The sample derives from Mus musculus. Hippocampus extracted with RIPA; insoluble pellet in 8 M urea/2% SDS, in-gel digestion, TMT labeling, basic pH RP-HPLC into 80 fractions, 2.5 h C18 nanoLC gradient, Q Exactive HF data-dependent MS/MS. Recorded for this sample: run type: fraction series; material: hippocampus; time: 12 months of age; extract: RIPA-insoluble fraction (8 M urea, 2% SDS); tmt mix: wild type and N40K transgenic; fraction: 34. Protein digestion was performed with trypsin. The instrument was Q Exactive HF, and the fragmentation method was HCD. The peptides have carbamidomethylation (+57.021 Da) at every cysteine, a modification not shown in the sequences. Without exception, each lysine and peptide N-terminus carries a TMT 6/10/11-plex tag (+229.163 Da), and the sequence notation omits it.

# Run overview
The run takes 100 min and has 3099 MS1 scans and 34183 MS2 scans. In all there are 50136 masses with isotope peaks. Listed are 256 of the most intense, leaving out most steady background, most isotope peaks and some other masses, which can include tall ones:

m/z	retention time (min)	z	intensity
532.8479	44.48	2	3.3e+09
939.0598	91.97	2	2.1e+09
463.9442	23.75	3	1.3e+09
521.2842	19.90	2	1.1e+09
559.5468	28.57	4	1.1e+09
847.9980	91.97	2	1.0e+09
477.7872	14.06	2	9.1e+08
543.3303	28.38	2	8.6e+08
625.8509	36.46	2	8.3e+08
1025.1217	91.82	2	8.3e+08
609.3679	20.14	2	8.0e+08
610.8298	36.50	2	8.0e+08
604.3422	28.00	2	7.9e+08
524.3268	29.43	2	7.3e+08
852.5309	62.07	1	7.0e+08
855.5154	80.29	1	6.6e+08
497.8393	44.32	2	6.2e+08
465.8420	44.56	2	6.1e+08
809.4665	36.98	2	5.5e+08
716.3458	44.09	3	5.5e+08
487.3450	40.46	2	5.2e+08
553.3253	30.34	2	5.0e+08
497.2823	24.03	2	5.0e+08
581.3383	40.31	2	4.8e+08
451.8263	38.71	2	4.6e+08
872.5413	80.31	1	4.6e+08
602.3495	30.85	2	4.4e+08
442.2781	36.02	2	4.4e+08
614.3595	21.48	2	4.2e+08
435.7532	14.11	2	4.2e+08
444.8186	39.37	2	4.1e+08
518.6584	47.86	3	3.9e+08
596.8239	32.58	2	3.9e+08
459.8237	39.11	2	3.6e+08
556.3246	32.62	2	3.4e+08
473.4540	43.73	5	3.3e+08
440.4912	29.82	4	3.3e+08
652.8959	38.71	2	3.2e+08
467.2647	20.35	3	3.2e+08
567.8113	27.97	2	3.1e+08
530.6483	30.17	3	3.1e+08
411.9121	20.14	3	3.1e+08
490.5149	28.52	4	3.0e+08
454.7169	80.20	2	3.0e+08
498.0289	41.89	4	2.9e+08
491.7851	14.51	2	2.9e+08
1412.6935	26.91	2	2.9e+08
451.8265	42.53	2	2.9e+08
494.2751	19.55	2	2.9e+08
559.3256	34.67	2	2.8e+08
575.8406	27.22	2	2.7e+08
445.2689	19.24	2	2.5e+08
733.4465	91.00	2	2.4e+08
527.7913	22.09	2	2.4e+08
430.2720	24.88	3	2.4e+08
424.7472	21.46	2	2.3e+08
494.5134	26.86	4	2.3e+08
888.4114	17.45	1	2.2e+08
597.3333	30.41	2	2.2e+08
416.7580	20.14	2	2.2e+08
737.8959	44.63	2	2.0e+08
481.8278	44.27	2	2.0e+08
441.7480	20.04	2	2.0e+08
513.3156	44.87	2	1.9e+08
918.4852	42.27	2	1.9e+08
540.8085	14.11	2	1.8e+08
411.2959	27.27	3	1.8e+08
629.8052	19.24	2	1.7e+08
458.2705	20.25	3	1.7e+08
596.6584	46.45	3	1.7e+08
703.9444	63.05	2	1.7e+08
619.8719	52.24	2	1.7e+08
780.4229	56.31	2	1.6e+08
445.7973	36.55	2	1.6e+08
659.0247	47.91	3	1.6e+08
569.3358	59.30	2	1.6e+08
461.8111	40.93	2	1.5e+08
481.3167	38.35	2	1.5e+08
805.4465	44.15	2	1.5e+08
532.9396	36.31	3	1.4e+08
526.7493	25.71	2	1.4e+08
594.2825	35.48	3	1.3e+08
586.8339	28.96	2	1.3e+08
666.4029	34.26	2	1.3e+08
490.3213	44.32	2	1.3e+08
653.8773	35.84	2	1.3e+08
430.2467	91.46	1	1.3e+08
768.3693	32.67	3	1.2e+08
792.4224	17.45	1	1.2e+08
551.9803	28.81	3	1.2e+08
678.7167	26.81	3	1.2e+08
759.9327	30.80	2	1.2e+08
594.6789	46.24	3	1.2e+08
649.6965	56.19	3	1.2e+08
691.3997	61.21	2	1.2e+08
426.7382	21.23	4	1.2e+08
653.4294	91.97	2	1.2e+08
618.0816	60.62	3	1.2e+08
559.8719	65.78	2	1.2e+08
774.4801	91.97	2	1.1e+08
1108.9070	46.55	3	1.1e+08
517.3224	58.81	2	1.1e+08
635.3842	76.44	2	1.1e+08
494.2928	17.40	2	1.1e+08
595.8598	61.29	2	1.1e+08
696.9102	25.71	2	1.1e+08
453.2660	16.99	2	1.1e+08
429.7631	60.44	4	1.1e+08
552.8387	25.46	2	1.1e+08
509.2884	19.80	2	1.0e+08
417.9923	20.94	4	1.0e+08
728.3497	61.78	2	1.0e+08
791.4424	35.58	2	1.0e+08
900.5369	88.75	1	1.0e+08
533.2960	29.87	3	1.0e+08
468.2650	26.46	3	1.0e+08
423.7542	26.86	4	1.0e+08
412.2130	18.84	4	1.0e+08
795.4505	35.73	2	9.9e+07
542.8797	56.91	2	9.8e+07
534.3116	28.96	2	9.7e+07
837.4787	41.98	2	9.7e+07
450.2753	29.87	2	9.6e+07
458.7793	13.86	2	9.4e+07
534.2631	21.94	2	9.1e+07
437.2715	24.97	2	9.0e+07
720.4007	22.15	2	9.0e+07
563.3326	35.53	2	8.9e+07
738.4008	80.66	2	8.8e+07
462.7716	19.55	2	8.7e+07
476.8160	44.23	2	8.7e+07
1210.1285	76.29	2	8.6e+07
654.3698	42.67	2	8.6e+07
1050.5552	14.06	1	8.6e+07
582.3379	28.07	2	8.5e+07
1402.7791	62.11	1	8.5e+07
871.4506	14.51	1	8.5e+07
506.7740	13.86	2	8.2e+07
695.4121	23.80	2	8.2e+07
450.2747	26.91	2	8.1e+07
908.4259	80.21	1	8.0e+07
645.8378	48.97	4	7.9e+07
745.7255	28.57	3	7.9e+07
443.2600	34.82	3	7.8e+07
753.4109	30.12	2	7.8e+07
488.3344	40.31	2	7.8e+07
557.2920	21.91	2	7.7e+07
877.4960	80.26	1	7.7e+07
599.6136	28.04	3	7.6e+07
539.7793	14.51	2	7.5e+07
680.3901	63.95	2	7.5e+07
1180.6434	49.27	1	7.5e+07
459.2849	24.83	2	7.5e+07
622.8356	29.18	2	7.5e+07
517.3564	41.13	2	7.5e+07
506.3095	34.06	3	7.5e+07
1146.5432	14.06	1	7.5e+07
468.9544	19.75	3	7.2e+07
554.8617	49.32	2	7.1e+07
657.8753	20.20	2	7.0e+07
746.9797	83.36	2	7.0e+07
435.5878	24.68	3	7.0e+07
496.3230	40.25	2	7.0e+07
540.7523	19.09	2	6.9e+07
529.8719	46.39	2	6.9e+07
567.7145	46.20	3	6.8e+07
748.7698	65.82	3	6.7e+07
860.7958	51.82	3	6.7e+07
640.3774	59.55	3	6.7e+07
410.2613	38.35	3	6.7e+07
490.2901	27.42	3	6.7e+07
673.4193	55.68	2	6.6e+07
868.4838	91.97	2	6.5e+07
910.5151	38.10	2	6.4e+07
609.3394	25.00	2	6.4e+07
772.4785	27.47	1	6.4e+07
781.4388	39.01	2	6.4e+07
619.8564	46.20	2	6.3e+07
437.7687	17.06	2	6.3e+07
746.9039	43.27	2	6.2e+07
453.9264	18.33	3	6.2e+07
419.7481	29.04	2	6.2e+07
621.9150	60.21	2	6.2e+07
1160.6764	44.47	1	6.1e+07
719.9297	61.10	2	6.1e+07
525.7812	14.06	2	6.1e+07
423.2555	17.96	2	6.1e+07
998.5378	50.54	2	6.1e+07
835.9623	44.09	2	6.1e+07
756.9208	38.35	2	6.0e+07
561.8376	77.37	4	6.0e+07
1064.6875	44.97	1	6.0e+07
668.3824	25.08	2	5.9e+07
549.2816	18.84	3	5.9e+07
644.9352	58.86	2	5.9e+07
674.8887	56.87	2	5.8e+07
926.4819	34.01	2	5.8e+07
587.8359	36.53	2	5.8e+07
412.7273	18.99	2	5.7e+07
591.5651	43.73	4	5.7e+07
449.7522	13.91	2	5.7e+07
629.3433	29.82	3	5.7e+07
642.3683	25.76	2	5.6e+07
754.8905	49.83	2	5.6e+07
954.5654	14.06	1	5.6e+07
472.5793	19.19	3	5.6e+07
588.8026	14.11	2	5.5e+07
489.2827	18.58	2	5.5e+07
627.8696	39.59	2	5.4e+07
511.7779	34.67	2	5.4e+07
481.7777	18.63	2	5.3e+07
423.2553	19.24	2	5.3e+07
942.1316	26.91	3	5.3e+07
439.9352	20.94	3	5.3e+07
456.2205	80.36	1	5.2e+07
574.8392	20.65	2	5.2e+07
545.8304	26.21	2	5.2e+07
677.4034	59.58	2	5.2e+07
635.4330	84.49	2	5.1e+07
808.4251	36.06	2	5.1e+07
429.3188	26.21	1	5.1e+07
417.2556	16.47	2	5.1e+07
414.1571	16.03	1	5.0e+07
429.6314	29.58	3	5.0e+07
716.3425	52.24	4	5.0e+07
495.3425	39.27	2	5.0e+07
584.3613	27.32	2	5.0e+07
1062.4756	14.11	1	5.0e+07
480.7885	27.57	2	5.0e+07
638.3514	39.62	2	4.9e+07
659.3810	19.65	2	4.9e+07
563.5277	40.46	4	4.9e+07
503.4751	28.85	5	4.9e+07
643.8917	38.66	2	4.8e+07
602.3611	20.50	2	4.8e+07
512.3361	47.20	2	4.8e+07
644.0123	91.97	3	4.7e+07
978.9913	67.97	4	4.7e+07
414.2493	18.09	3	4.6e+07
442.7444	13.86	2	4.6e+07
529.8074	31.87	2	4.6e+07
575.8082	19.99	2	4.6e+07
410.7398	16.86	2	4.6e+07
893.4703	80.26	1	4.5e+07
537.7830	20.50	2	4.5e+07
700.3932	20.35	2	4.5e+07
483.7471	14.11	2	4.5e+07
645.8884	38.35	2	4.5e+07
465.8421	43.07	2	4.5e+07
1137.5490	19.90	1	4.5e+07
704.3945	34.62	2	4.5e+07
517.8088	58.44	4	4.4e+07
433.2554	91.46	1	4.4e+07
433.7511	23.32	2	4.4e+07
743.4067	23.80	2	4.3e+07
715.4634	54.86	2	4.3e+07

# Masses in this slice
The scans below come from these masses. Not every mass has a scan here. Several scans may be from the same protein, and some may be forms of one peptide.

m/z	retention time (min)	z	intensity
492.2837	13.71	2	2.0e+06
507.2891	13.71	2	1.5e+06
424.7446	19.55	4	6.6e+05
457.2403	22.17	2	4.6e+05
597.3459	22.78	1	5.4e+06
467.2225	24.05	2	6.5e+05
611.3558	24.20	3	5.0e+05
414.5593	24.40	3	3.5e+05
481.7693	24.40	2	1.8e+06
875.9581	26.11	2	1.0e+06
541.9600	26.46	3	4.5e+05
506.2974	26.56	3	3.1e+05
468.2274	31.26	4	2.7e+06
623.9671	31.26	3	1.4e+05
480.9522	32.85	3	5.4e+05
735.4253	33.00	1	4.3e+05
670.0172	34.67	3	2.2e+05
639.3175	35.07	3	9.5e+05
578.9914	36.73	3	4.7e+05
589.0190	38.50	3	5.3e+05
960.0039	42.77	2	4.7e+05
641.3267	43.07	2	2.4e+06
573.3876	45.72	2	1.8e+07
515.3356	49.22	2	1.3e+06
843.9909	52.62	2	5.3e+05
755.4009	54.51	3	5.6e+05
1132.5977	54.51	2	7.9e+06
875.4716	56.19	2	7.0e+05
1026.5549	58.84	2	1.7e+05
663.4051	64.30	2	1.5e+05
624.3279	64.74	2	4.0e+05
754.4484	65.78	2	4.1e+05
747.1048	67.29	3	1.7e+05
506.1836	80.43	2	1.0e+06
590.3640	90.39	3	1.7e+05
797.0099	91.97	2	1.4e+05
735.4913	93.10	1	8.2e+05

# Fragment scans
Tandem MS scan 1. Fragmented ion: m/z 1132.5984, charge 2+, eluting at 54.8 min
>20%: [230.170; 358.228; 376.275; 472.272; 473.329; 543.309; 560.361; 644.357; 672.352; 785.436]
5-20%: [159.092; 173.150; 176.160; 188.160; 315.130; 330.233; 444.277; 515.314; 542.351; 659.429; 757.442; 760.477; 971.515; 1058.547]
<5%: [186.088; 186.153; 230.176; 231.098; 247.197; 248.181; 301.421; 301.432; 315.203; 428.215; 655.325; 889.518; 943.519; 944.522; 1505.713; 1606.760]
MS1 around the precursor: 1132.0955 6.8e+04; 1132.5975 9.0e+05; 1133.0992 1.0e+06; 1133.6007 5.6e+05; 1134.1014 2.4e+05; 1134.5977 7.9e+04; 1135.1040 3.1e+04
Top candidate: QNAEIWSSTEETVSPK (near certain, 99%)
From: Sorbin and SH3 domain-containing protein 2 (Sorbs2, Q3UTJ2)
Fragment annotation: 159.092 immonium W, 186.088 int NA, 230.170 cleaved tag, 231.098 int TE, 315.130 int NAE, 330.233 a1, 358.228 b1, 376.275 y1, 428.215 int NAEI, 444.277 a2, 472.272 b2, 473.329 y2, 515.314 a3, 542.351 y3-18, 543.309 b3, 560.361 y3, 644.357 a4, 655.325 b4-17, 659.429 y4, 672.352 b4, 757.442 a5, 760.477 y5, 785.436 b5, 889.518 y6, 943.519 a6, 944.522 a6+i, 971.515 b6, 1058.547 b7

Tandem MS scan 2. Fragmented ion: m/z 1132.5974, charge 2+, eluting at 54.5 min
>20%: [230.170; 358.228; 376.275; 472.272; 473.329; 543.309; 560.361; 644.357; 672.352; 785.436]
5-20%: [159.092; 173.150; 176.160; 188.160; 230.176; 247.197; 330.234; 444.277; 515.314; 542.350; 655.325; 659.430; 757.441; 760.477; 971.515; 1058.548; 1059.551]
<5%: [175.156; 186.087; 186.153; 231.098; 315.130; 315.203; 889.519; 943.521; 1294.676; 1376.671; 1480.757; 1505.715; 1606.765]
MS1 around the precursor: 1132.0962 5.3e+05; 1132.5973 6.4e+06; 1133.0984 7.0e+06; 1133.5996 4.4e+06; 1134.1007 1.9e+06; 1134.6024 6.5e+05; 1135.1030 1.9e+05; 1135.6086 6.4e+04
The same precursor as scan 1 and at about the same time. Shared peaks include that scan's b6, b7, y1, y2, y3, y4, y5 and y6.
Top candidate: QNAEIWSSTEETVSPK (near certain, 99%)
From: Sorbin and SH3 domain-containing protein 2 (Sorbs2, Q3UTJ2)
Fragment annotation: 159.092 immonium W, 186.087 int NA, 230.170 cleaved tag, 231.098 int TE, 315.130 int NAE, 330.234 a1, 358.228 b1, 376.275 y1, 444.277 a2, 472.272 b2, 473.329 y2, 515.314 a3, 542.350 y3-18, 543.309 b3, 560.361 y3, 644.357 a4, 655.325 b4-17, 659.430 y4, 672.352 b4, 757.441 a5, 760.477 y5, 785.436 b5, 889.519 y6, 943.521 a6, 971.515 b6, 1058.548 b7, 1059.551 b7+i

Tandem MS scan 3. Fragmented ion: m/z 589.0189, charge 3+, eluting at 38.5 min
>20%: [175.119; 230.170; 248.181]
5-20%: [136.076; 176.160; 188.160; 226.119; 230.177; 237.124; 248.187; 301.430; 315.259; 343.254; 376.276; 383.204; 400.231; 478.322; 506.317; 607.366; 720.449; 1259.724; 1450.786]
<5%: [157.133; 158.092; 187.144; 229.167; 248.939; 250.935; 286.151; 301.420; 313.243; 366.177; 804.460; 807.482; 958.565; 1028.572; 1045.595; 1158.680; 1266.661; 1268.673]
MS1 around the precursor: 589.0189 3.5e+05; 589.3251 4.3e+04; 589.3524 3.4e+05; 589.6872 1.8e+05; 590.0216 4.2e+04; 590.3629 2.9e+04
Top candidate: IYTLSSNKPQR (near certain, 99%)
From: Sorbin and SH3 domain-containing protein 2 (Sorbs2, Q3UTJ2)
Fragment annotation: 136.076 immonium Y, 158.092 y1-17, 175.119 y1, 226.119 int PQ, 230.170 cleaved tag, 286.151 y2-17, 315.259 a1, 343.254 b1, 383.204 y3-17, 400.231 y3, 478.322 a2, 506.317 b2, 607.366 b3, 720.449 b4, 807.482 b5, 958.565 y6, 1028.572 y7-17, 1045.595 y7, 1158.680 y8, 1259.724 y9

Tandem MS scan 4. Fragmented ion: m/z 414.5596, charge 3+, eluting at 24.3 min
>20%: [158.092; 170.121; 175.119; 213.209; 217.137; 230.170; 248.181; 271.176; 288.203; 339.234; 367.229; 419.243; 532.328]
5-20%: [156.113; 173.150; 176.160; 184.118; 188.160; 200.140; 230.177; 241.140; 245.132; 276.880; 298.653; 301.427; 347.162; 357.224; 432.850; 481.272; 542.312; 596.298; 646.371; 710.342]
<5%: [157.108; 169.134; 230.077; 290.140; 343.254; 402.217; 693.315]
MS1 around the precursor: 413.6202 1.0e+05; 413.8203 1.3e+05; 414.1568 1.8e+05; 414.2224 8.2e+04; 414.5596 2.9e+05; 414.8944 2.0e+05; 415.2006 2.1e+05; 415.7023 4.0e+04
Top candidate: HNDNIMLR (near certain, 99%)
From: Phosphatidylinositol 4-phosphate 3-kinase C2 domain-containing subunit alpha (Pik3c2a, Q61194)
Fragment annotation: 157.108 y1-18, 158.092 y1-17, 175.119 y1, 184.118 b1(2+), 217.137 int IM-28, 230.077 int ND, 230.170 cleaved tag, 241.140 b2(2+), 245.132 int IM, 271.176 y2-17, 288.203 y2, 290.140 b3-17(2+), 298.653 b3(2+), 339.234 a1, 347.162 b4-17(2+), 367.229 b1, 402.217 y3-17, 419.243 y3, 481.272 b2, 532.328 y4, 596.298 b3, 646.371 y5, 693.315 b4-17, 710.342 b4

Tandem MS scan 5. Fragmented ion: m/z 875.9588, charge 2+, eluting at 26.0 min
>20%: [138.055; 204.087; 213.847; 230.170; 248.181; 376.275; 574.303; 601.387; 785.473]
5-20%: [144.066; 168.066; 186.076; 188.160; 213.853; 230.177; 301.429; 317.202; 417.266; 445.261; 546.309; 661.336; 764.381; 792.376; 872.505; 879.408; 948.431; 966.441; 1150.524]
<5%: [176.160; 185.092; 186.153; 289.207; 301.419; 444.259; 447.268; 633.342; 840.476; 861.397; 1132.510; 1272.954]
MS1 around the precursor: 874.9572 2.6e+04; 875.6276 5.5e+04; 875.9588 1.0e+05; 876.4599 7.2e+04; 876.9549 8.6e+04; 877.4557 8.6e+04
Top candidate: SQESMSSPSPQK (near certain, 99%)
From: ubiquitinyl hydrolase 1 (Usp31, E9Q6Y8)
Fragment annotation: 185.092 int SP, 230.170 cleaved tag, 289.207 a1, 317.202 b1, 376.275 y1, 417.266 a2, 445.261 b2, 546.309 a3, 574.303 b3, 601.387 y3, 633.342 a4, 661.336 b4, 764.381 a5, 785.473 y5, 792.376 b5, 861.397 b6-18, 872.505 y6, 879.408 b6, 948.431 b7-18, 966.441 b7, 1132.510 b9-18, 1150.524 b9

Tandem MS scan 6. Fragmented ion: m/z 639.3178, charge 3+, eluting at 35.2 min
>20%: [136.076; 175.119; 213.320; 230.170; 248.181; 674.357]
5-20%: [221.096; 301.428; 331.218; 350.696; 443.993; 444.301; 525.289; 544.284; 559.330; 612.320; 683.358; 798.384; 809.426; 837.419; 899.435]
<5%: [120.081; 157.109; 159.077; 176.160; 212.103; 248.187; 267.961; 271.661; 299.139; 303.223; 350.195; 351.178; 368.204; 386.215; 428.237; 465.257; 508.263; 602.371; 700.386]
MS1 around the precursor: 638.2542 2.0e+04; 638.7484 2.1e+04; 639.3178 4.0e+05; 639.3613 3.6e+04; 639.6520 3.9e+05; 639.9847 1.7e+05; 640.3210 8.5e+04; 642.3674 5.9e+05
Top candidate: TLDDYYTDASPNRR (near certain, 99%)
From: Phospholipase ABHD3 (Abhd3, Q91ZH7)
Fragment annotation: 136.076 immonium Y, 157.109 y1-18, 159.077 int AS, 175.119 y1, 212.103 int PN, 230.170 cleaved tag, 271.661 y4(2+), 303.223 a1, 331.218 b1, 350.696 y6(2+), 368.204 int PNR, 428.237 y3-17, 444.301 b2, 525.289 y4-17, 559.330 b3, 612.320 y5-17, 674.357 b4, 683.358 y6-17, 700.386 y6, 798.384 y7-17, 809.426 a5, 837.419 b5, 899.435 y8-17

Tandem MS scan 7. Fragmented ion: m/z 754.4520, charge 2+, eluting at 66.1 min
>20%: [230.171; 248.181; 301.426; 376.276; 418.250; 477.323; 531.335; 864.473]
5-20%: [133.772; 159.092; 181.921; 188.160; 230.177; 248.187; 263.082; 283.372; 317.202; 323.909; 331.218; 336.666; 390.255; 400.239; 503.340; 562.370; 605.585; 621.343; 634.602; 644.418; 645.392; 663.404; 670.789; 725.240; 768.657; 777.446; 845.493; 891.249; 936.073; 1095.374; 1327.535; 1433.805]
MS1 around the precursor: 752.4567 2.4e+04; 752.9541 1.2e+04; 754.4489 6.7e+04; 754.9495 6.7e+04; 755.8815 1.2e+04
Top candidate: STILSNWTK (near certain, 99%)
From: Baculoviral IAP repeat-containing protein 2 (Birc2, Q62210)
Fragment annotation: 159.092 immonium W, 230.171 cleaved tag, 317.202 b1, 376.276 y1, 390.255 a2, 400.239 b2-18, 418.250 b2, 477.323 y2, 503.340 a3, 531.335 b3, 644.418 b4, 645.392 y3-18, 663.404 y3, 777.446 y4, 845.493 b6, 864.473 y5

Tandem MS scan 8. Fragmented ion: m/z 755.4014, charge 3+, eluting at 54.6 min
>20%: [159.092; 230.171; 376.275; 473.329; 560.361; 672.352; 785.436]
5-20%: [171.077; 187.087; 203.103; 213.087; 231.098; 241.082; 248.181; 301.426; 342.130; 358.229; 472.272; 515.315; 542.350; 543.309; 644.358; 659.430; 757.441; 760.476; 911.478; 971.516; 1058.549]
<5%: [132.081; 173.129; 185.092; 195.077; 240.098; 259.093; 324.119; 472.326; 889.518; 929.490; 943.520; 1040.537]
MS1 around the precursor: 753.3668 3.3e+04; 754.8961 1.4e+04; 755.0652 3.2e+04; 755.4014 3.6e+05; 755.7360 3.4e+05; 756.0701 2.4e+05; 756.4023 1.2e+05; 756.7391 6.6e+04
The same neutral mass as scan 1, in a different charge state and at about the same time. Shared peaks include that scan's b6, b7, y1, y2, y3, y4, y5 and y6.
Top candidate: QNAEIWSSTEETVSPK (near certain, 99%)
From: Sorbin and SH3 domain-containing protein 2 (Sorbs2, Q3UTJ2)
Fragment annotation: 159.092 immonium W, 185.092 int SP, 203.103 int TE-28, 213.087 int TE-18, 230.171 cleaved tag, 231.098 int TE, 241.082 int EE-18, 259.093 int EE, 358.229 b1, 376.275 y1, 472.272 b2, 473.329 y2, 515.315 a3, 542.350 y3-18, 543.309 b3, 560.361 y3, 644.358 a4, 659.430 y4, 672.352 b4, 757.441 a5, 760.476 y5, 785.436 b5, 889.518 y6, 943.520 a6, 971.516 b6, 1040.537 b7-18, 1058.549 b7

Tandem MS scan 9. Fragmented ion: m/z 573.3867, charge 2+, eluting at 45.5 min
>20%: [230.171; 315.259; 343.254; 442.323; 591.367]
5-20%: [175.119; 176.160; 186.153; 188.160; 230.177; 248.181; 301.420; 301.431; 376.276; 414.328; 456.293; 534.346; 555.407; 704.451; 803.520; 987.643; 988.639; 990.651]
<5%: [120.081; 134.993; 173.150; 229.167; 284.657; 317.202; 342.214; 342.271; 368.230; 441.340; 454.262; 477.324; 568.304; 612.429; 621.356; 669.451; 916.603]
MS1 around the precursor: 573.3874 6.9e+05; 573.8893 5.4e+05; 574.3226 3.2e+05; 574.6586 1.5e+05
Top candidate: LVIGGTK (toss-up, 50%); or IVLGGTK (toss-up, 50%)
From: Periodic tryptophan protein 1 homolog (Pwp1, Q99LL5) (or a close relative)
Fragment annotation (best match): 230.171 cleaved tag, 315.259 a1, 343.254 b1, 376.276 y1, 414.328 a2, 442.323 b2, 477.324 y2, 534.346 y3, 555.407 b3, 591.367 y4, 612.429 b4, 669.451 b5, 704.451 y5, 803.520 y6

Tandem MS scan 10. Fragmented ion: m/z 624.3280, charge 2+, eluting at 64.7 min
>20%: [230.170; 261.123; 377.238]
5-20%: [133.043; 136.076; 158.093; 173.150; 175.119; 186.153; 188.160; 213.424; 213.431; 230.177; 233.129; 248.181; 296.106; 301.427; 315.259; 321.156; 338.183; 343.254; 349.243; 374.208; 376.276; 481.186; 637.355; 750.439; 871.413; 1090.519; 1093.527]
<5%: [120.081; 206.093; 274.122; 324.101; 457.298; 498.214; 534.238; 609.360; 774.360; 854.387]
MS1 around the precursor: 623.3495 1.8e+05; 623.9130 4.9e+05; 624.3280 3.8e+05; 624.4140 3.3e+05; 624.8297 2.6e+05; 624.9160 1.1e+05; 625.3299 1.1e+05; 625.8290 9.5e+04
Top candidate: FPYLCYR (near certain, 99%)
From: Sodium- and chloride-dependent glycine transporter 1 (Slc6a9, P28571)
Fragment annotation: 120.081 immonium F, 133.043 immonium C(cam), 136.076 immonium Y, 158.093 y1-17, 175.119 y1, 230.170 cleaved tag, 321.156 y2-17, 338.183 y2, 349.243 a1, 374.208 int PYL, 377.238 b1, 481.186 y3-17, 498.214 y3, 534.238 int PYLC, 609.360 a3, 637.355 b3, 750.439 b4, 774.360 y5, 854.387 y6-17, 871.413 y6

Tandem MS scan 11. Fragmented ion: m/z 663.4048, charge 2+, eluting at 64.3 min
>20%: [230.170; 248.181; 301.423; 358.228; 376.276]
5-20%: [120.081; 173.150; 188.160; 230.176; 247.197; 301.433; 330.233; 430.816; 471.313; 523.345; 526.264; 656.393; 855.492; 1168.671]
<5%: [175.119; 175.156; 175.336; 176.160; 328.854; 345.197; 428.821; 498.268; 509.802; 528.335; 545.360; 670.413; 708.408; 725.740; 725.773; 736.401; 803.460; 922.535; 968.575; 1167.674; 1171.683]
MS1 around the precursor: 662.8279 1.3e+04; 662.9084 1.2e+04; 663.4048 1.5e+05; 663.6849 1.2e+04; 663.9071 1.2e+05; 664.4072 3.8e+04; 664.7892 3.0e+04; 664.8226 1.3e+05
Top candidate: QIGQFFK (near certain, 99%)
From: Cationic amino acid transporter 2 (Slc7a2, P18581)
Fragment annotation: 120.081 immonium F, 230.170 cleaved tag, 330.233 a1, 358.228 b1, 376.276 y1, 471.313 b2, 523.345 y2, 528.335 b3, 656.393 b4, 670.413 y3, 803.460 b5, 855.492 y5, 968.575 y6

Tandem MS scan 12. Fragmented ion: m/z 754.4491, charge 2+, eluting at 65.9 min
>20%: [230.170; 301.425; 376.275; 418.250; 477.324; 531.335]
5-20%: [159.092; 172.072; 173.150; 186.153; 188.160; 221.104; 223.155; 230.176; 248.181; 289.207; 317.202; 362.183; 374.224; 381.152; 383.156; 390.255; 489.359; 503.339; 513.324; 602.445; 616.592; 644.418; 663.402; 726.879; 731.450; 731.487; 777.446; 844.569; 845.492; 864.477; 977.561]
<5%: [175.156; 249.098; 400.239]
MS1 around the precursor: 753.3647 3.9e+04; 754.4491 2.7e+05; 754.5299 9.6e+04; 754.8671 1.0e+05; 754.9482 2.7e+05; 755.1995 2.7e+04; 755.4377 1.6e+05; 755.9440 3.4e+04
Same precursor as scan 7 and at about the same time. Shared peaks include scan 7's b3, b4, b6, y1, y2, y3, y4 and y5.
Top candidate: STILSNWTK (near certain, 99%)
From: Baculoviral IAP repeat-containing protein 2 (Birc2, Q62210)
Fragment annotation: 159.092 immonium W, 230.170 cleaved tag, 289.207 a1, 317.202 b1, 376.275 y1, 390.255 a2, 400.239 b2-18, 418.250 b2, 477.324 y2, 503.339 a3, 513.324 b3-18, 531.335 b3, 644.418 b4, 663.402 y3, 731.450 b5, 777.446 y4, 845.492 b6, 864.477 y5, 977.561 y6

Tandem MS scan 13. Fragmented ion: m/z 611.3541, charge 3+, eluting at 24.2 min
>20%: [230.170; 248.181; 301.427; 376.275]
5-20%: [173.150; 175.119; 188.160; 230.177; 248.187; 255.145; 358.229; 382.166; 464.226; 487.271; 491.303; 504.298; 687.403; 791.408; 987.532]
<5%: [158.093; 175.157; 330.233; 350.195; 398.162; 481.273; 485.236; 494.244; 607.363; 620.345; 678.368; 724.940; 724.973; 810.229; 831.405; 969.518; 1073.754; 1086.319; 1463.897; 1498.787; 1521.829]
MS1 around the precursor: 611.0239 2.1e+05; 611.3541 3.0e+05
Top candidate: QEKPVNGEDK with an M+1 precursor (near certain, 99%)
From: Protein LSM14 homolog A (Lsm14a, Q8K2F8)
Fragment annotation: 230.170 cleaved tag, 330.233 a1, 358.229 b1, 376.275 y1, 487.271 b2, 491.303 y2, 620.345 y3, 791.408 y5, 969.518 y7-18, 987.532 y7

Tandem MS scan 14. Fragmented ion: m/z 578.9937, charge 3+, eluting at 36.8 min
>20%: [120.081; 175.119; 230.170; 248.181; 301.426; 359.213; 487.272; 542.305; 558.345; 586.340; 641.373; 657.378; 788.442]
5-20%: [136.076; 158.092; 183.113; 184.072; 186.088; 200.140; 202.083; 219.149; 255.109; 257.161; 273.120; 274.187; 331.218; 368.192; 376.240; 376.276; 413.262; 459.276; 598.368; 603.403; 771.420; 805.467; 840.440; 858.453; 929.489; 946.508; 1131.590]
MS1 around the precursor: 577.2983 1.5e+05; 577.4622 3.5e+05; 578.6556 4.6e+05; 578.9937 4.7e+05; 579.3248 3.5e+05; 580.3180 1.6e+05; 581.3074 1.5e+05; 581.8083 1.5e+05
Top candidate: EQVANSAFVERVR with an M+1 precursor (near certain, 99%)
From: Heat shock protein HSP 90-beta (Hsp90ab1, P11499)
Fragment annotation: 120.081 immonium F, 158.092 y1-17, 175.119 y1, 184.072 int NS-18, 186.088 int AN, 202.083 int NS, 230.170 cleaved tag, 255.109 int ANS-18, 257.161 y2-17, 273.120 int ANS, 274.187 y2, 331.218 a1, 359.213 b1, 413.262 y3-17, 459.276 a2, 487.272 b2, 542.305 y4-17, 558.345 a3, 586.340 b3, 641.373 y5-17, 657.378 b4, 771.420 b5, 788.442 y6-17, 805.467 y6, 840.440 b6-18, 858.453 b6, 929.489 b7, 946.508 y8-17, 1131.590 y10-17

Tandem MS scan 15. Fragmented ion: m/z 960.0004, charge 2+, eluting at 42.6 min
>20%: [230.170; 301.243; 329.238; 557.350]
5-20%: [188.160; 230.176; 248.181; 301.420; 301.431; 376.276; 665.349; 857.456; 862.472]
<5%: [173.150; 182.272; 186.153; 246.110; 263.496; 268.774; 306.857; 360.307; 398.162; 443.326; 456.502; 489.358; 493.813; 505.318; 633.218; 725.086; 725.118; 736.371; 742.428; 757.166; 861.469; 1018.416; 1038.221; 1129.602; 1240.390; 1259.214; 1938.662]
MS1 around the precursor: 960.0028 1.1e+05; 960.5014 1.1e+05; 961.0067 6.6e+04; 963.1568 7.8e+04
Top candidate: VLDANDNSPVCEK (near certain, 99%)
From: FAT atypical cadherin 1 (Fat1, A0A1L1SQU7)
Fragment annotation: 230.170 cleaved tag, 301.243 a1, 329.238 b1, 376.276 y1, 505.318 y2, 557.350 b3, 665.349 y3, 742.428 b5, 857.456 b6, 861.469 y5

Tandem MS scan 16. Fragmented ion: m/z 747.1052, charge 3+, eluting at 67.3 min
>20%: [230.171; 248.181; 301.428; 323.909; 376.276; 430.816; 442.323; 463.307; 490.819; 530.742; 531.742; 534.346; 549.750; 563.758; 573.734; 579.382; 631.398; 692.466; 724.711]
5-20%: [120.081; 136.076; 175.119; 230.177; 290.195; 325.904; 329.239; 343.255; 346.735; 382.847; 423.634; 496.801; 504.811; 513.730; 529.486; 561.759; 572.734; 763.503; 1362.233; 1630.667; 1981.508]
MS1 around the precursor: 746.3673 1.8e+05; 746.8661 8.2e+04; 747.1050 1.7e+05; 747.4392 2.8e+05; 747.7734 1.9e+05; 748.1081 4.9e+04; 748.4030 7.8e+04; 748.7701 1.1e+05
Top candidate: VLHLANNQLQTFPASK (near certain, 99%)
From: PH domain leucine-rich repeat-containing protein phosphatase 2 (Phlpp2, Q8BXA7)
Fragment annotation: 120.081 immonium F, 230.171 cleaved tag, 290.195 b3(2+), 329.239 b1, 346.735 b4(2+), 376.276 y1, 442.323 b2, 463.307 y2, 534.346 y3, 579.382 b3, 631.398 y4, 692.466 b4, 763.503 b5

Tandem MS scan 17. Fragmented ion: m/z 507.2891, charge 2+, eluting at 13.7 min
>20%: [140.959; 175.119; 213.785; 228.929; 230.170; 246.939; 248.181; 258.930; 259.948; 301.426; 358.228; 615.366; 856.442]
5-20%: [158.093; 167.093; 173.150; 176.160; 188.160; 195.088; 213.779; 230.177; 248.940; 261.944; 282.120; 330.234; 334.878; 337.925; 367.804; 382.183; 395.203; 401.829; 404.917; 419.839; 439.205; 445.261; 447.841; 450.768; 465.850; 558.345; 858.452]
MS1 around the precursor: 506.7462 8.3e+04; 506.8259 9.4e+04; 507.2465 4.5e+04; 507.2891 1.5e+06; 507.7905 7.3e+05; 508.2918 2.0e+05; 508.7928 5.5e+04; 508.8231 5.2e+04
Top candidate: QSLGHSR (very likely, 95%)
From: Hornerin (HRNR, Q86YZ3, Homo sapiens), a common contaminant
Fragment annotation: 158.093 y1-17, 175.119 y1, 230.170 cleaved tag, 282.120 int GHS, 330.234 a1, 358.228 b1, 382.183 y3-17, 395.203 int SLGH, 439.205 y4-17, 445.261 b2, 558.345 b3, 615.366 b4

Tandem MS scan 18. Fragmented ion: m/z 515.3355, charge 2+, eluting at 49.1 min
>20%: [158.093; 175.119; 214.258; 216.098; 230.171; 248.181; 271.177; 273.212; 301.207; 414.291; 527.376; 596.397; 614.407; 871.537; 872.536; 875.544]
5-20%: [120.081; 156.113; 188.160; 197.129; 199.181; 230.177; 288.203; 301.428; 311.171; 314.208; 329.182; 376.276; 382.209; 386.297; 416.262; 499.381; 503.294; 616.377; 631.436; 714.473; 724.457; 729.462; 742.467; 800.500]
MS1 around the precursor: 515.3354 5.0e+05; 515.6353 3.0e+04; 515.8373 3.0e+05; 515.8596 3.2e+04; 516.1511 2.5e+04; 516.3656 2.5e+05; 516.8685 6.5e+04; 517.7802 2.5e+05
Top candidate: ALLSQLR (near certain, 99%)
From: Solute carrier family 12 member 9 (Slc12a9, Q99MR3)
Fragment annotation: 158.093 y1-17, 175.119 y1, 216.098 int SQ, 230.171 cleaved tag, 271.177 y2-17, 273.212 a1, 288.203 y2, 301.207 b1, 311.171 int LSQ-18, 314.208 int LLS, 329.182 int LSQ, 386.297 a2, 414.291 b2, 416.262 y3, 499.381 a3, 503.294 y4, 527.376 b3, 596.397 b4-18, 614.407 b4, 616.377 y5, 714.473 a5, 724.457 b5-18, 729.462 y6, 742.467 b5

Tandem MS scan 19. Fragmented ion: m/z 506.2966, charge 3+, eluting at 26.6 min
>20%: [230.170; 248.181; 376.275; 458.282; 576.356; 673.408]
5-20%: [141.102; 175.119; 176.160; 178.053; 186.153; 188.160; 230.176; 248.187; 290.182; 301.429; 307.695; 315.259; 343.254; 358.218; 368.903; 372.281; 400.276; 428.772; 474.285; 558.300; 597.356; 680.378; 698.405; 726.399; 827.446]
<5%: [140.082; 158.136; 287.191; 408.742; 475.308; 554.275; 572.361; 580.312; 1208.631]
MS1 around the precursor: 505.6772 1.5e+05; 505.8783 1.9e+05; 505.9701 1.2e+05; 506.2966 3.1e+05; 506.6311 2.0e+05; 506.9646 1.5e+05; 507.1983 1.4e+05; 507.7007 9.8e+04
Top candidate: LDRETPAEK (very likely, 95%)
From: FAT atypical cadherin 1 (Fat1, A0A1L1SQU7)
Fragment annotation: 230.170 cleaved tag, 307.695 b3(2+), 315.259 a1, 343.254 b1, 376.275 y1, 458.282 b2, 576.356 y3, 597.356 b3-17, 673.408 y4, 726.399 b4-17, 827.446 b5-17

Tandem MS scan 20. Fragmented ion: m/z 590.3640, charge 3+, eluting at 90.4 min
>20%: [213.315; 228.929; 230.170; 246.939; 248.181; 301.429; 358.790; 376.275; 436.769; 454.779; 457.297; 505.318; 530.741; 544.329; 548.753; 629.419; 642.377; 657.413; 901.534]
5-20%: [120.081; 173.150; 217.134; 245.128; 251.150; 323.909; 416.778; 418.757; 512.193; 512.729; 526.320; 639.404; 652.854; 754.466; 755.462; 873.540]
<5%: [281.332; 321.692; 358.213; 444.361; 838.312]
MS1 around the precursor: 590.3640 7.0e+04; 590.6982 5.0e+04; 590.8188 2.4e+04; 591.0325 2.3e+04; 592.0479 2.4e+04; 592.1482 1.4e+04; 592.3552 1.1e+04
Top candidate: NLSLPFILHEK (near certain, 99%)
From: Cationic amino acid transporter 2 (Slc7a2, P18581)
Fragment annotation: 120.081 immonium F, 230.170 cleaved tag, 321.692 y3(2+), 358.213 int LPF, 376.275 y1, 457.297 b2, 505.318 y2, 526.320 b3-18, 544.329 b3, 629.419 a4, 639.404 b4-18, 642.377 y3, 657.413 b4, 754.466 b5, 755.462 y4, 873.540 a6, 901.534 b6

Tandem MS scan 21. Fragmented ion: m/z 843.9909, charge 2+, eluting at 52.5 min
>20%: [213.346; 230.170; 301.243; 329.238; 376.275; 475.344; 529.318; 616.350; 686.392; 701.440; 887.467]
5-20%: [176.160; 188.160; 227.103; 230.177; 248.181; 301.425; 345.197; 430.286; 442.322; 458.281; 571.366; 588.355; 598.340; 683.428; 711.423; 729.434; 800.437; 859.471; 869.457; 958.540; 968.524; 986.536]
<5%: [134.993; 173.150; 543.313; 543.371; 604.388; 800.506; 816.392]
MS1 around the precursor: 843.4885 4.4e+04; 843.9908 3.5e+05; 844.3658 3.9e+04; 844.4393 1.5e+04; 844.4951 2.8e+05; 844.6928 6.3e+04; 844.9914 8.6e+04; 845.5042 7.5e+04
Top candidate: VLEDNSVPQ[+0.9840]VK (near certain, 99%)
From: Pyruvate dehydrogenase E1 component subunit beta, mitochondrial (Pdhb, Q9D051)
Fragment annotation: 227.103 int PQ[+0.9840], 230.170 cleaved tag, 301.243 a1, 329.238 b1, 376.275 y1, 442.322 b2, 475.344 y2, 543.371 a3, 571.366 b3, 604.388 y3, 683.428 y4-18, 686.392 b4, 701.440 y4, 800.437 b5, 800.506 y5, 859.471 a6, 869.457 b6-18, 887.467 b6, 958.540 a7, 968.524 b7-18, 986.536 b7

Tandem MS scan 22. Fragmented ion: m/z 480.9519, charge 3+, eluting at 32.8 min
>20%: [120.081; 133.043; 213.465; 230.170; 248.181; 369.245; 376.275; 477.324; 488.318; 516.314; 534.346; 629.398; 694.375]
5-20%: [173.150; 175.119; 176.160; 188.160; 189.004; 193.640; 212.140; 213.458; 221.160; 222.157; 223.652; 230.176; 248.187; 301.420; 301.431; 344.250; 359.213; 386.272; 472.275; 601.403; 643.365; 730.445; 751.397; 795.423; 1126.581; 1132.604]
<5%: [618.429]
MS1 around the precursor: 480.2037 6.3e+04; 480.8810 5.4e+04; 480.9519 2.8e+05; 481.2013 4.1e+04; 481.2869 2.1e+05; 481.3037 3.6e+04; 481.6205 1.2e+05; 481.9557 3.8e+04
Top candidate: RFLTCGTK (near certain, 98%)
From: Phosphatidylinositol 4-phosphate 3-kinase C2 domain-containing subunit alpha (Pik3c2a, Q61194)
Fragment annotation: 120.081 immonium F, 133.043 immonium C(cam), 193.640 b1(2+), 230.170 cleaved tag, 376.275 y1, 386.272 b1, 477.324 y2, 516.314 b2-17, 534.346 y3, 618.429 a3, 629.398 b3-17, 694.375 y4, 730.445 b4-17, 795.423 y5

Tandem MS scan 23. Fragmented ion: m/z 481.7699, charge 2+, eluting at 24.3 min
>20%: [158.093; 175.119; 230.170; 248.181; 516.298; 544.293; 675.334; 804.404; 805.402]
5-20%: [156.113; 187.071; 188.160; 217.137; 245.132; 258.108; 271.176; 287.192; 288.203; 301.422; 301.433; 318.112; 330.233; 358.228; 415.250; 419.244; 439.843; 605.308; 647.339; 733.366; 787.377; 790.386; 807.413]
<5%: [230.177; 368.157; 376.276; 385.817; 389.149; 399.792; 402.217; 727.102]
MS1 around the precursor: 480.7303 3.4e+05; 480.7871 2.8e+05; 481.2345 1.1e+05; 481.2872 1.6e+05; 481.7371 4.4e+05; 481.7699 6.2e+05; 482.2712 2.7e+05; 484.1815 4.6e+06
Top candidate: GAGEMLR (near certain, 99%)
From: Serine/threonine-protein kinase PRP4 homolog (Prp4k, Q61136)
Fragment annotation: 158.093 y1-17, 175.119 y1, 187.071 int GE, 217.137 int ML-28, 230.170 cleaved tag, 245.132 int ML, 258.108 int AGE, 271.176 y2-17, 287.192 b1, 288.203 y2, 318.112 int GEM, 330.233 a2, 358.228 b2, 389.149 int AGEM, 402.217 y3-17, 415.250 b3, 419.244 y3, 516.298 a4, 544.293 b4, 605.308 y5, 647.339 a5, 675.334 b5

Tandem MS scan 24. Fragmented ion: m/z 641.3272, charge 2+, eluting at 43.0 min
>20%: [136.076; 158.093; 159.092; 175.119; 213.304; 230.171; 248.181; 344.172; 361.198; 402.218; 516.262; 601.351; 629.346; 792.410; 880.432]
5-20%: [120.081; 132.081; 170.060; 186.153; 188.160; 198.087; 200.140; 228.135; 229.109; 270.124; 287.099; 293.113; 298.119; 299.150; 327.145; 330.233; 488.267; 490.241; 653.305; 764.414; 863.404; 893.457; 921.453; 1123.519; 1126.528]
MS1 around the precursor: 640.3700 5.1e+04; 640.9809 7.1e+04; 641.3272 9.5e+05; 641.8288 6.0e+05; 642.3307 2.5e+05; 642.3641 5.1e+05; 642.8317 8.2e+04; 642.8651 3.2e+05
Top candidate: GDNIYEWR (near certain, 99%)
From: Ubiquitin-conjugating enzyme E2 E1 (Ube2e1, P52482) (or a close relative)
Fragment annotation: 136.076 immonium Y, 158.093 y1-17, 159.092 immonium W, 175.119 y1, 200.140 int NI-28, 228.135 int NI, 230.171 cleaved tag, 293.113 int YE, 344.172 y2-17, 361.198 y2, 402.218 b2, 488.267 a3, 490.241 y3, 516.262 b3, 601.351 a4, 629.346 b4, 653.305 y4, 764.414 a5, 792.410 b5, 863.404 y6-17, 880.432 y6, 893.457 a6, 921.453 b6

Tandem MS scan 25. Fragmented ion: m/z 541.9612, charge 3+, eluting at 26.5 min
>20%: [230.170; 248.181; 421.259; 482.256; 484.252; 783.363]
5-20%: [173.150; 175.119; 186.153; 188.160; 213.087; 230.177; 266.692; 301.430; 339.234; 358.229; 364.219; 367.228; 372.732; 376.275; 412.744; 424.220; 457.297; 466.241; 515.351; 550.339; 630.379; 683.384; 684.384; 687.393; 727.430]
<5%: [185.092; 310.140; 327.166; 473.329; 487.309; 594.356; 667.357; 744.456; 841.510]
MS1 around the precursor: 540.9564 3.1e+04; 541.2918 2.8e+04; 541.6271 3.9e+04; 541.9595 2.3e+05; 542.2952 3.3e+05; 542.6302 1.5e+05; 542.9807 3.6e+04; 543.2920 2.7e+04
Top candidate: HDWDPPDRK (near certain, 99%)
From: Sorbin and SH3 domain-containing protein 2 (Sorbs2, Q3UTJ2)
Fragment annotation: 185.092 int DP-28, 213.087 int DP, 230.170 cleaved tag, 266.692 y2(2+), 310.140 int DPP, 339.234 a1, 364.219 y4-17(2+), 367.228 b1, 372.732 y4(2+), 376.275 y1, 412.744 y5-17(2+), 421.259 y5(2+), 466.241 int PPDR, 482.256 b2, 515.351 y2-17, 630.379 y3-17, 727.430 y4-17, 744.456 y4, 783.363 b4, 841.510 y5

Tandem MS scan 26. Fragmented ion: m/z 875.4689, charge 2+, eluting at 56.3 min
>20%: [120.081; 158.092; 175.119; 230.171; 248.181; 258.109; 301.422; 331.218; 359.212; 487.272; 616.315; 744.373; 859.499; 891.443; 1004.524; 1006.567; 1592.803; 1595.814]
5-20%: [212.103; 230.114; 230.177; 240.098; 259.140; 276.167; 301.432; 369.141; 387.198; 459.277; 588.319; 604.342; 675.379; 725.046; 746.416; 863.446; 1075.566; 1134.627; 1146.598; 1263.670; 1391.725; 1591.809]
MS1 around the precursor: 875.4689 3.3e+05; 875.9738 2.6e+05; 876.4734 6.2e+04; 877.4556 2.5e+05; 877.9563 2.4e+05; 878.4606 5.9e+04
Top candidate: EQEQFLAASLQTR (near certain, 99%)
From: Rabenosyn-5 (Rbsn, Q80Y56)
Fragment annotation: 120.081 immonium F, 158.092 y1-17, 175.119 y1, 212.103 int QT-18, 230.114 int QT, 230.171 cleaved tag, 240.098 int QE-18, 258.109 int QE, 259.140 y2-17, 276.167 y2, 331.218 a1, 359.212 b1, 387.198 y3-17, 459.277 a2, 487.272 b2, 588.319 a3, 604.342 y5, 616.315 b3, 675.379 y6, 744.373 b4, 746.416 y7, 859.499 y8, 863.446 a5, 891.443 b5, 1004.524 b6, 1006.567 y9, 1075.566 b7, 1134.627 y10, 1146.598 b8, 1263.670 y11, 1391.725 y12

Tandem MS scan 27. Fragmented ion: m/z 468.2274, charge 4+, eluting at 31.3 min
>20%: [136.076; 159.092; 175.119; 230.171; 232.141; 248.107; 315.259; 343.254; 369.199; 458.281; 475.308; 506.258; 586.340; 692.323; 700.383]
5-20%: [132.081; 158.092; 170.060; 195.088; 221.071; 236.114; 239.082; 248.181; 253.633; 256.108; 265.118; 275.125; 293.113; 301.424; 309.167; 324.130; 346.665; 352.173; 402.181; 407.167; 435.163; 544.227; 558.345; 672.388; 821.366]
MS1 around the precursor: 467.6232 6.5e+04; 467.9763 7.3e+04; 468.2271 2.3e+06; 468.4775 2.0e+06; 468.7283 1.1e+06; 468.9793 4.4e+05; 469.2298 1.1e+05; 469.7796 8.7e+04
Top candidate: IDQNWYEGEHHGR (near certain, 99%)
From: Sorbin and SH3 domain-containing protein 2 (Sorbs2, Q3UTJ2) (or a close relative)
Fragment annotation: 136.076 immonium Y, 158.092 y1-17, 159.092 immonium W, 175.119 y1, 195.088 int HG, 230.171 cleaved tag, 232.141 y2, 253.633 y4(2+), 265.118 int YE-28, 275.125 int HH, 293.113 int YE, 315.259 a1, 324.130 int GEH, 343.254 b1, 346.665 y6(2+), 352.173 y3-17, 369.199 y3, 402.181 y7-18(2+), 458.281 b2, 506.258 y4, 558.345 a3, 586.340 b3, 672.388 a4, 692.323 y6, 700.383 b4, 821.366 y7

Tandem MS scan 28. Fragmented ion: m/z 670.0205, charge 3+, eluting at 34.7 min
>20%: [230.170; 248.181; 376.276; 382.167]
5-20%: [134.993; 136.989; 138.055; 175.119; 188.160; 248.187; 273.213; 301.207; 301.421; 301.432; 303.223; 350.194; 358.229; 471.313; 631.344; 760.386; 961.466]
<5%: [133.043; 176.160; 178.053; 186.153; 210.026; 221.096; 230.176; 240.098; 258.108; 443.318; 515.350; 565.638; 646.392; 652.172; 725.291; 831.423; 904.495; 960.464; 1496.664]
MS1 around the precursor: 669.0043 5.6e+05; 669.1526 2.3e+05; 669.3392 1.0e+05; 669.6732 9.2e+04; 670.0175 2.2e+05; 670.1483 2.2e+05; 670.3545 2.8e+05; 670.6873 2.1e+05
Top candidate: AGLCEAEQEQMRK (very likely, 95%)
From: Serine/threonine-protein kinase LATS2 (Lats2, Q7TSJ6)
Fragment annotation: 133.043 immonium C(cam), 230.170 cleaved tag, 273.213 a1, 301.207 b1, 358.229 b2, 376.276 y1, 443.318 a3, 471.313 b3, 515.350 y2-17, 631.344 b4, 646.392 y3-17, 760.386 b5, 831.423 b6, 960.464 b7

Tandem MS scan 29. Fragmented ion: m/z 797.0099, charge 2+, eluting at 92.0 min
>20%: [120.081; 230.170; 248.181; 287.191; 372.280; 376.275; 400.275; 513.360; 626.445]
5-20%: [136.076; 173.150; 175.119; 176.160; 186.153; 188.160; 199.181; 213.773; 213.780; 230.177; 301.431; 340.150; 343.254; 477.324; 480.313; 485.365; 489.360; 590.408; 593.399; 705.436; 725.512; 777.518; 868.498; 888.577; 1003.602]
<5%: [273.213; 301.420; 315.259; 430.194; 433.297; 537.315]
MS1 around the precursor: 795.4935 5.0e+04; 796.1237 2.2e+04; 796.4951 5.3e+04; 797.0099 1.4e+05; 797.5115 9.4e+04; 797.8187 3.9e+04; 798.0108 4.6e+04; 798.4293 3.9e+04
Top candidate: GIILVYDITK (near certain, 99%)
From: Ras-related protein Rab-12 (Rab12, P35283)
Fragment annotation: 136.076 immonium Y, 230.170 cleaved tag, 287.191 b1, 372.280 a2, 376.275 y1, 400.275 b2, 477.324 y2, 485.365 a3, 513.360 b3, 590.408 y3, 626.445 b4, 705.436 y4, 725.512 b5, 868.498 y5, 888.577 b6, 1003.602 b7

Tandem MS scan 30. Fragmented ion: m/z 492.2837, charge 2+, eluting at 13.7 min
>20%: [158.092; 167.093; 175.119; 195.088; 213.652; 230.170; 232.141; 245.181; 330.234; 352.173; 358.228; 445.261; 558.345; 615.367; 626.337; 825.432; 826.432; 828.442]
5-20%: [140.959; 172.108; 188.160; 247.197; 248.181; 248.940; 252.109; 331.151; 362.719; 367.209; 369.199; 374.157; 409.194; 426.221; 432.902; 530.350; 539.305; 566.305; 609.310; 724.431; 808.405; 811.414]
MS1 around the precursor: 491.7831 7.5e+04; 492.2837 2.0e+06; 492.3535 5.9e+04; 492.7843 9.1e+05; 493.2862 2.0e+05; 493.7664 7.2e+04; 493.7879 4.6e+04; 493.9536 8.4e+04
Top candidate: QSLGHGR (near certain, 99%)
From: Hornerin (HRNR, Q86YZ3, Homo sapiens), a common contaminant
Fragment annotation: 158.092 y1-17, 167.093 int GH-28, 175.119 y1, 195.088 int GH, 230.170 cleaved tag, 232.141 y2, 252.109 int GHG, 330.234 a1, 352.173 y3-17, 358.228 b1, 369.199 y3, 409.194 y4-17, 426.221 y4, 445.261 b2, 530.350 a3, 539.305 y5, 558.345 b3, 609.310 y6-17, 615.367 b4, 626.337 y6

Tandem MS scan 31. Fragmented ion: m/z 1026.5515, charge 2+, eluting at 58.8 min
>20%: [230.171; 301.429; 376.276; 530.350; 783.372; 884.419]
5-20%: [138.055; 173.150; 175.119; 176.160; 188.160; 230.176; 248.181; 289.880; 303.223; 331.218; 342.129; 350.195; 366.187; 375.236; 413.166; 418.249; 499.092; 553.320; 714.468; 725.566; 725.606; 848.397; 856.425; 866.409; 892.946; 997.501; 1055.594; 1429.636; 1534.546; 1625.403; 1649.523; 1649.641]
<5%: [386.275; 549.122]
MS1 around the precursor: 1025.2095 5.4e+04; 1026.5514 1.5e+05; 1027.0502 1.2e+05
Top candidate: TSYSDTIPEDALPGK (near certain, 99%)
From: FAT atypical cadherin 1 (Fat1, A0A1L1SQU7)
Fragment annotation: 230.171 cleaved tag, 303.223 a1, 331.218 b1, 342.129 int PED, 376.276 y1, 413.166 int PEDA, 418.249 b2, 530.350 y3, 553.320 a3, 714.468 y5, 783.372 b5, 856.425 a6, 866.409 b6-18, 884.419 b6, 997.501 b7, 1055.594 y8

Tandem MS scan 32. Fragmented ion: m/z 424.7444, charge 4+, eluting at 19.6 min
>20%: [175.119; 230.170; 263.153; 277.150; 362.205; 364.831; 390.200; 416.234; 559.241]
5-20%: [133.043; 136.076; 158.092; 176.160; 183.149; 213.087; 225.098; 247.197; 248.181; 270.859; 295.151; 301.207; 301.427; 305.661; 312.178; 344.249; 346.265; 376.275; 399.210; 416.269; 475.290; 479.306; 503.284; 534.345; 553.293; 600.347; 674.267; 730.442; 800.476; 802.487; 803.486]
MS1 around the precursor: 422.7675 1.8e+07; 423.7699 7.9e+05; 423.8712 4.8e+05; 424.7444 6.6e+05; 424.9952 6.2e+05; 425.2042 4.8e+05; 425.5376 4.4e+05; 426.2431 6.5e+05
Top candidate: ADHGEPIGRGTK (near certain, 99%)
From: Heat shock protein HSP 90-beta (Hsp90ab1, P11499)
Fragment annotation: 230.170 cleaved tag, 277.150 b3(2+), 301.207 b1, 305.661 b4(2+), 376.275 y1, 416.234 b2, 479.306 y7(2+), 534.345 y3, 553.293 b3, 730.442 y5-17

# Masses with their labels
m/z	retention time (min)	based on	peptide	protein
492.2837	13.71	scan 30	QSLGHGR	HRNR of Homo sapiens, a contaminant
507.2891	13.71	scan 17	QSLGHSR	HRNR of Homo sapiens, a contaminant
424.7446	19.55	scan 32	ADHGEPIGRGTK	Hsp90ab1
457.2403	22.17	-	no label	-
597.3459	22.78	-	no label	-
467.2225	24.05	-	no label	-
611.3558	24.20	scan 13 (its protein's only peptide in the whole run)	QEKPVNGEDK with an M+1 precursor	Lsm14a (rests on one peptide)
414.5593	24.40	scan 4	HNDNIMLR	Pik3c2a
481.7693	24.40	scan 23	GAGEMLR	Prp4k
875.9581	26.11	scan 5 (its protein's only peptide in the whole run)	SQESMSSPSPQK	Usp31 (rests on one peptide)
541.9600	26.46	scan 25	HDWDPPDRK	Sorbs2
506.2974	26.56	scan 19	LDRETPAEK	Fat1
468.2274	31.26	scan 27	IDQNWYEGEHHGR	Sorbs2 (or a close relative)
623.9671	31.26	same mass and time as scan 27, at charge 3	IDQNWYEGEHHGR	Sorbs2 (or a close relative)
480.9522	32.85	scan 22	RFLTCGTK	Pik3c2a
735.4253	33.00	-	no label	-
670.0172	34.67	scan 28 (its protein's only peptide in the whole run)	AGLCEAEQEQMRK	Lats2 (rests on one peptide)
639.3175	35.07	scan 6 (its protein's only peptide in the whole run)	TLDDYYTDASPNRR	Abhd3 (rests on one peptide)
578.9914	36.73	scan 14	EQVANSAFVERVR with an M+1 precursor	Hsp90ab1
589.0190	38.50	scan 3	IYTLSSNKPQR	Sorbs2
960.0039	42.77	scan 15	VLDANDNSPVCEK	Fat1
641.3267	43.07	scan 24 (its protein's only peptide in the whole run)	GDNIYEWR	Ube2e1 (or a close relative) (rests on one peptide)
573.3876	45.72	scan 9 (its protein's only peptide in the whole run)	LVIGGTK (I or L uncertain)	Pwp1 (or a close relative) (rests on one peptide)
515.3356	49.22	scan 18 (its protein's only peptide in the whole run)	ALLSQLR	Slc12a9 (rests on one peptide)
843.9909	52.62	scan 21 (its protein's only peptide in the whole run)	VLEDNSVPQ[+0.9840]VK	Pdhb (rests on one peptide)
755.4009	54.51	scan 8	QNAEIWSSTEETVSPK	Sorbs2
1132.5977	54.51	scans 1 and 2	QNAEIWSSTEETVSPK	Sorbs2
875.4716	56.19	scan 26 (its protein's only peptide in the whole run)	EQEQFLAASLQTR	Rbsn (rests on one peptide)
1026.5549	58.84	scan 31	TSYSDTIPEDALPGK	Fat1
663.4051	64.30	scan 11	QIGQFFK	Slc7a2
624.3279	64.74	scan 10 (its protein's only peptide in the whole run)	FPYLCYR	Slc6a9 (rests on one peptide)
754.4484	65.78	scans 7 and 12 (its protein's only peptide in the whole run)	STILSNWTK	Birc2 (rests on one peptide)
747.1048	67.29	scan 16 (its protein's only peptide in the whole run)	VLHLANNQLQTFPASK	Phlpp2 (rests on one peptide)
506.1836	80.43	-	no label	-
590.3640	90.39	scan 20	NLSLPFILHEK	Slc7a2
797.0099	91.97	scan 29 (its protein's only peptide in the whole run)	GIILVYDITK	Rab12 (rests on one peptide)
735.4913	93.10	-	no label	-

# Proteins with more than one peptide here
- Scans 1, 2, 3, 8, 25 and 27: 4 peptides of Sorbin and SH3 domain-containing protein 2 (Sorbs2, Q3UTJ2). These scans cover residues 271-279, 443-458, 976-988 and 1101-1111 of its 1180 residues. 1 of the peptides could also come from a close relative.
- Scans 4 and 22: 2 peptides of Phosphatidylinositol 4-phosphate 3-kinase C2 domain-containing subunit alpha (Pik3c2a, Q61194). These scans cover residues 800-807 and 1252-1259 of its 1686 residues.
- Scans 11 and 20: 2 peptides of Cationic amino acid transporter 2 (Slc7a2, P18581). These scans cover residues 145-151 and 643-653 of its 657 residues.
- Scans 14 and 32: 2 peptides of Heat shock protein HSP 90-beta (Hsp90ab1, P11499). These scans cover residues 169-180 and 492-504 of its 724 residues.
- Scans 15, 19 and 31: 3 peptides of FAT atypical cadherin 1 (Fat1, A0A1L1SQU7). These scans cover residues 2579-2587 and 3038-3065 of its 4645 residues.
- Scans 17 and 30: 2 peptides of Hornerin (HRNR, Q86YZ3, Homo sapiens), a common contaminant. These scans cover residues 292-298 and 526-532 of its 2850 residues.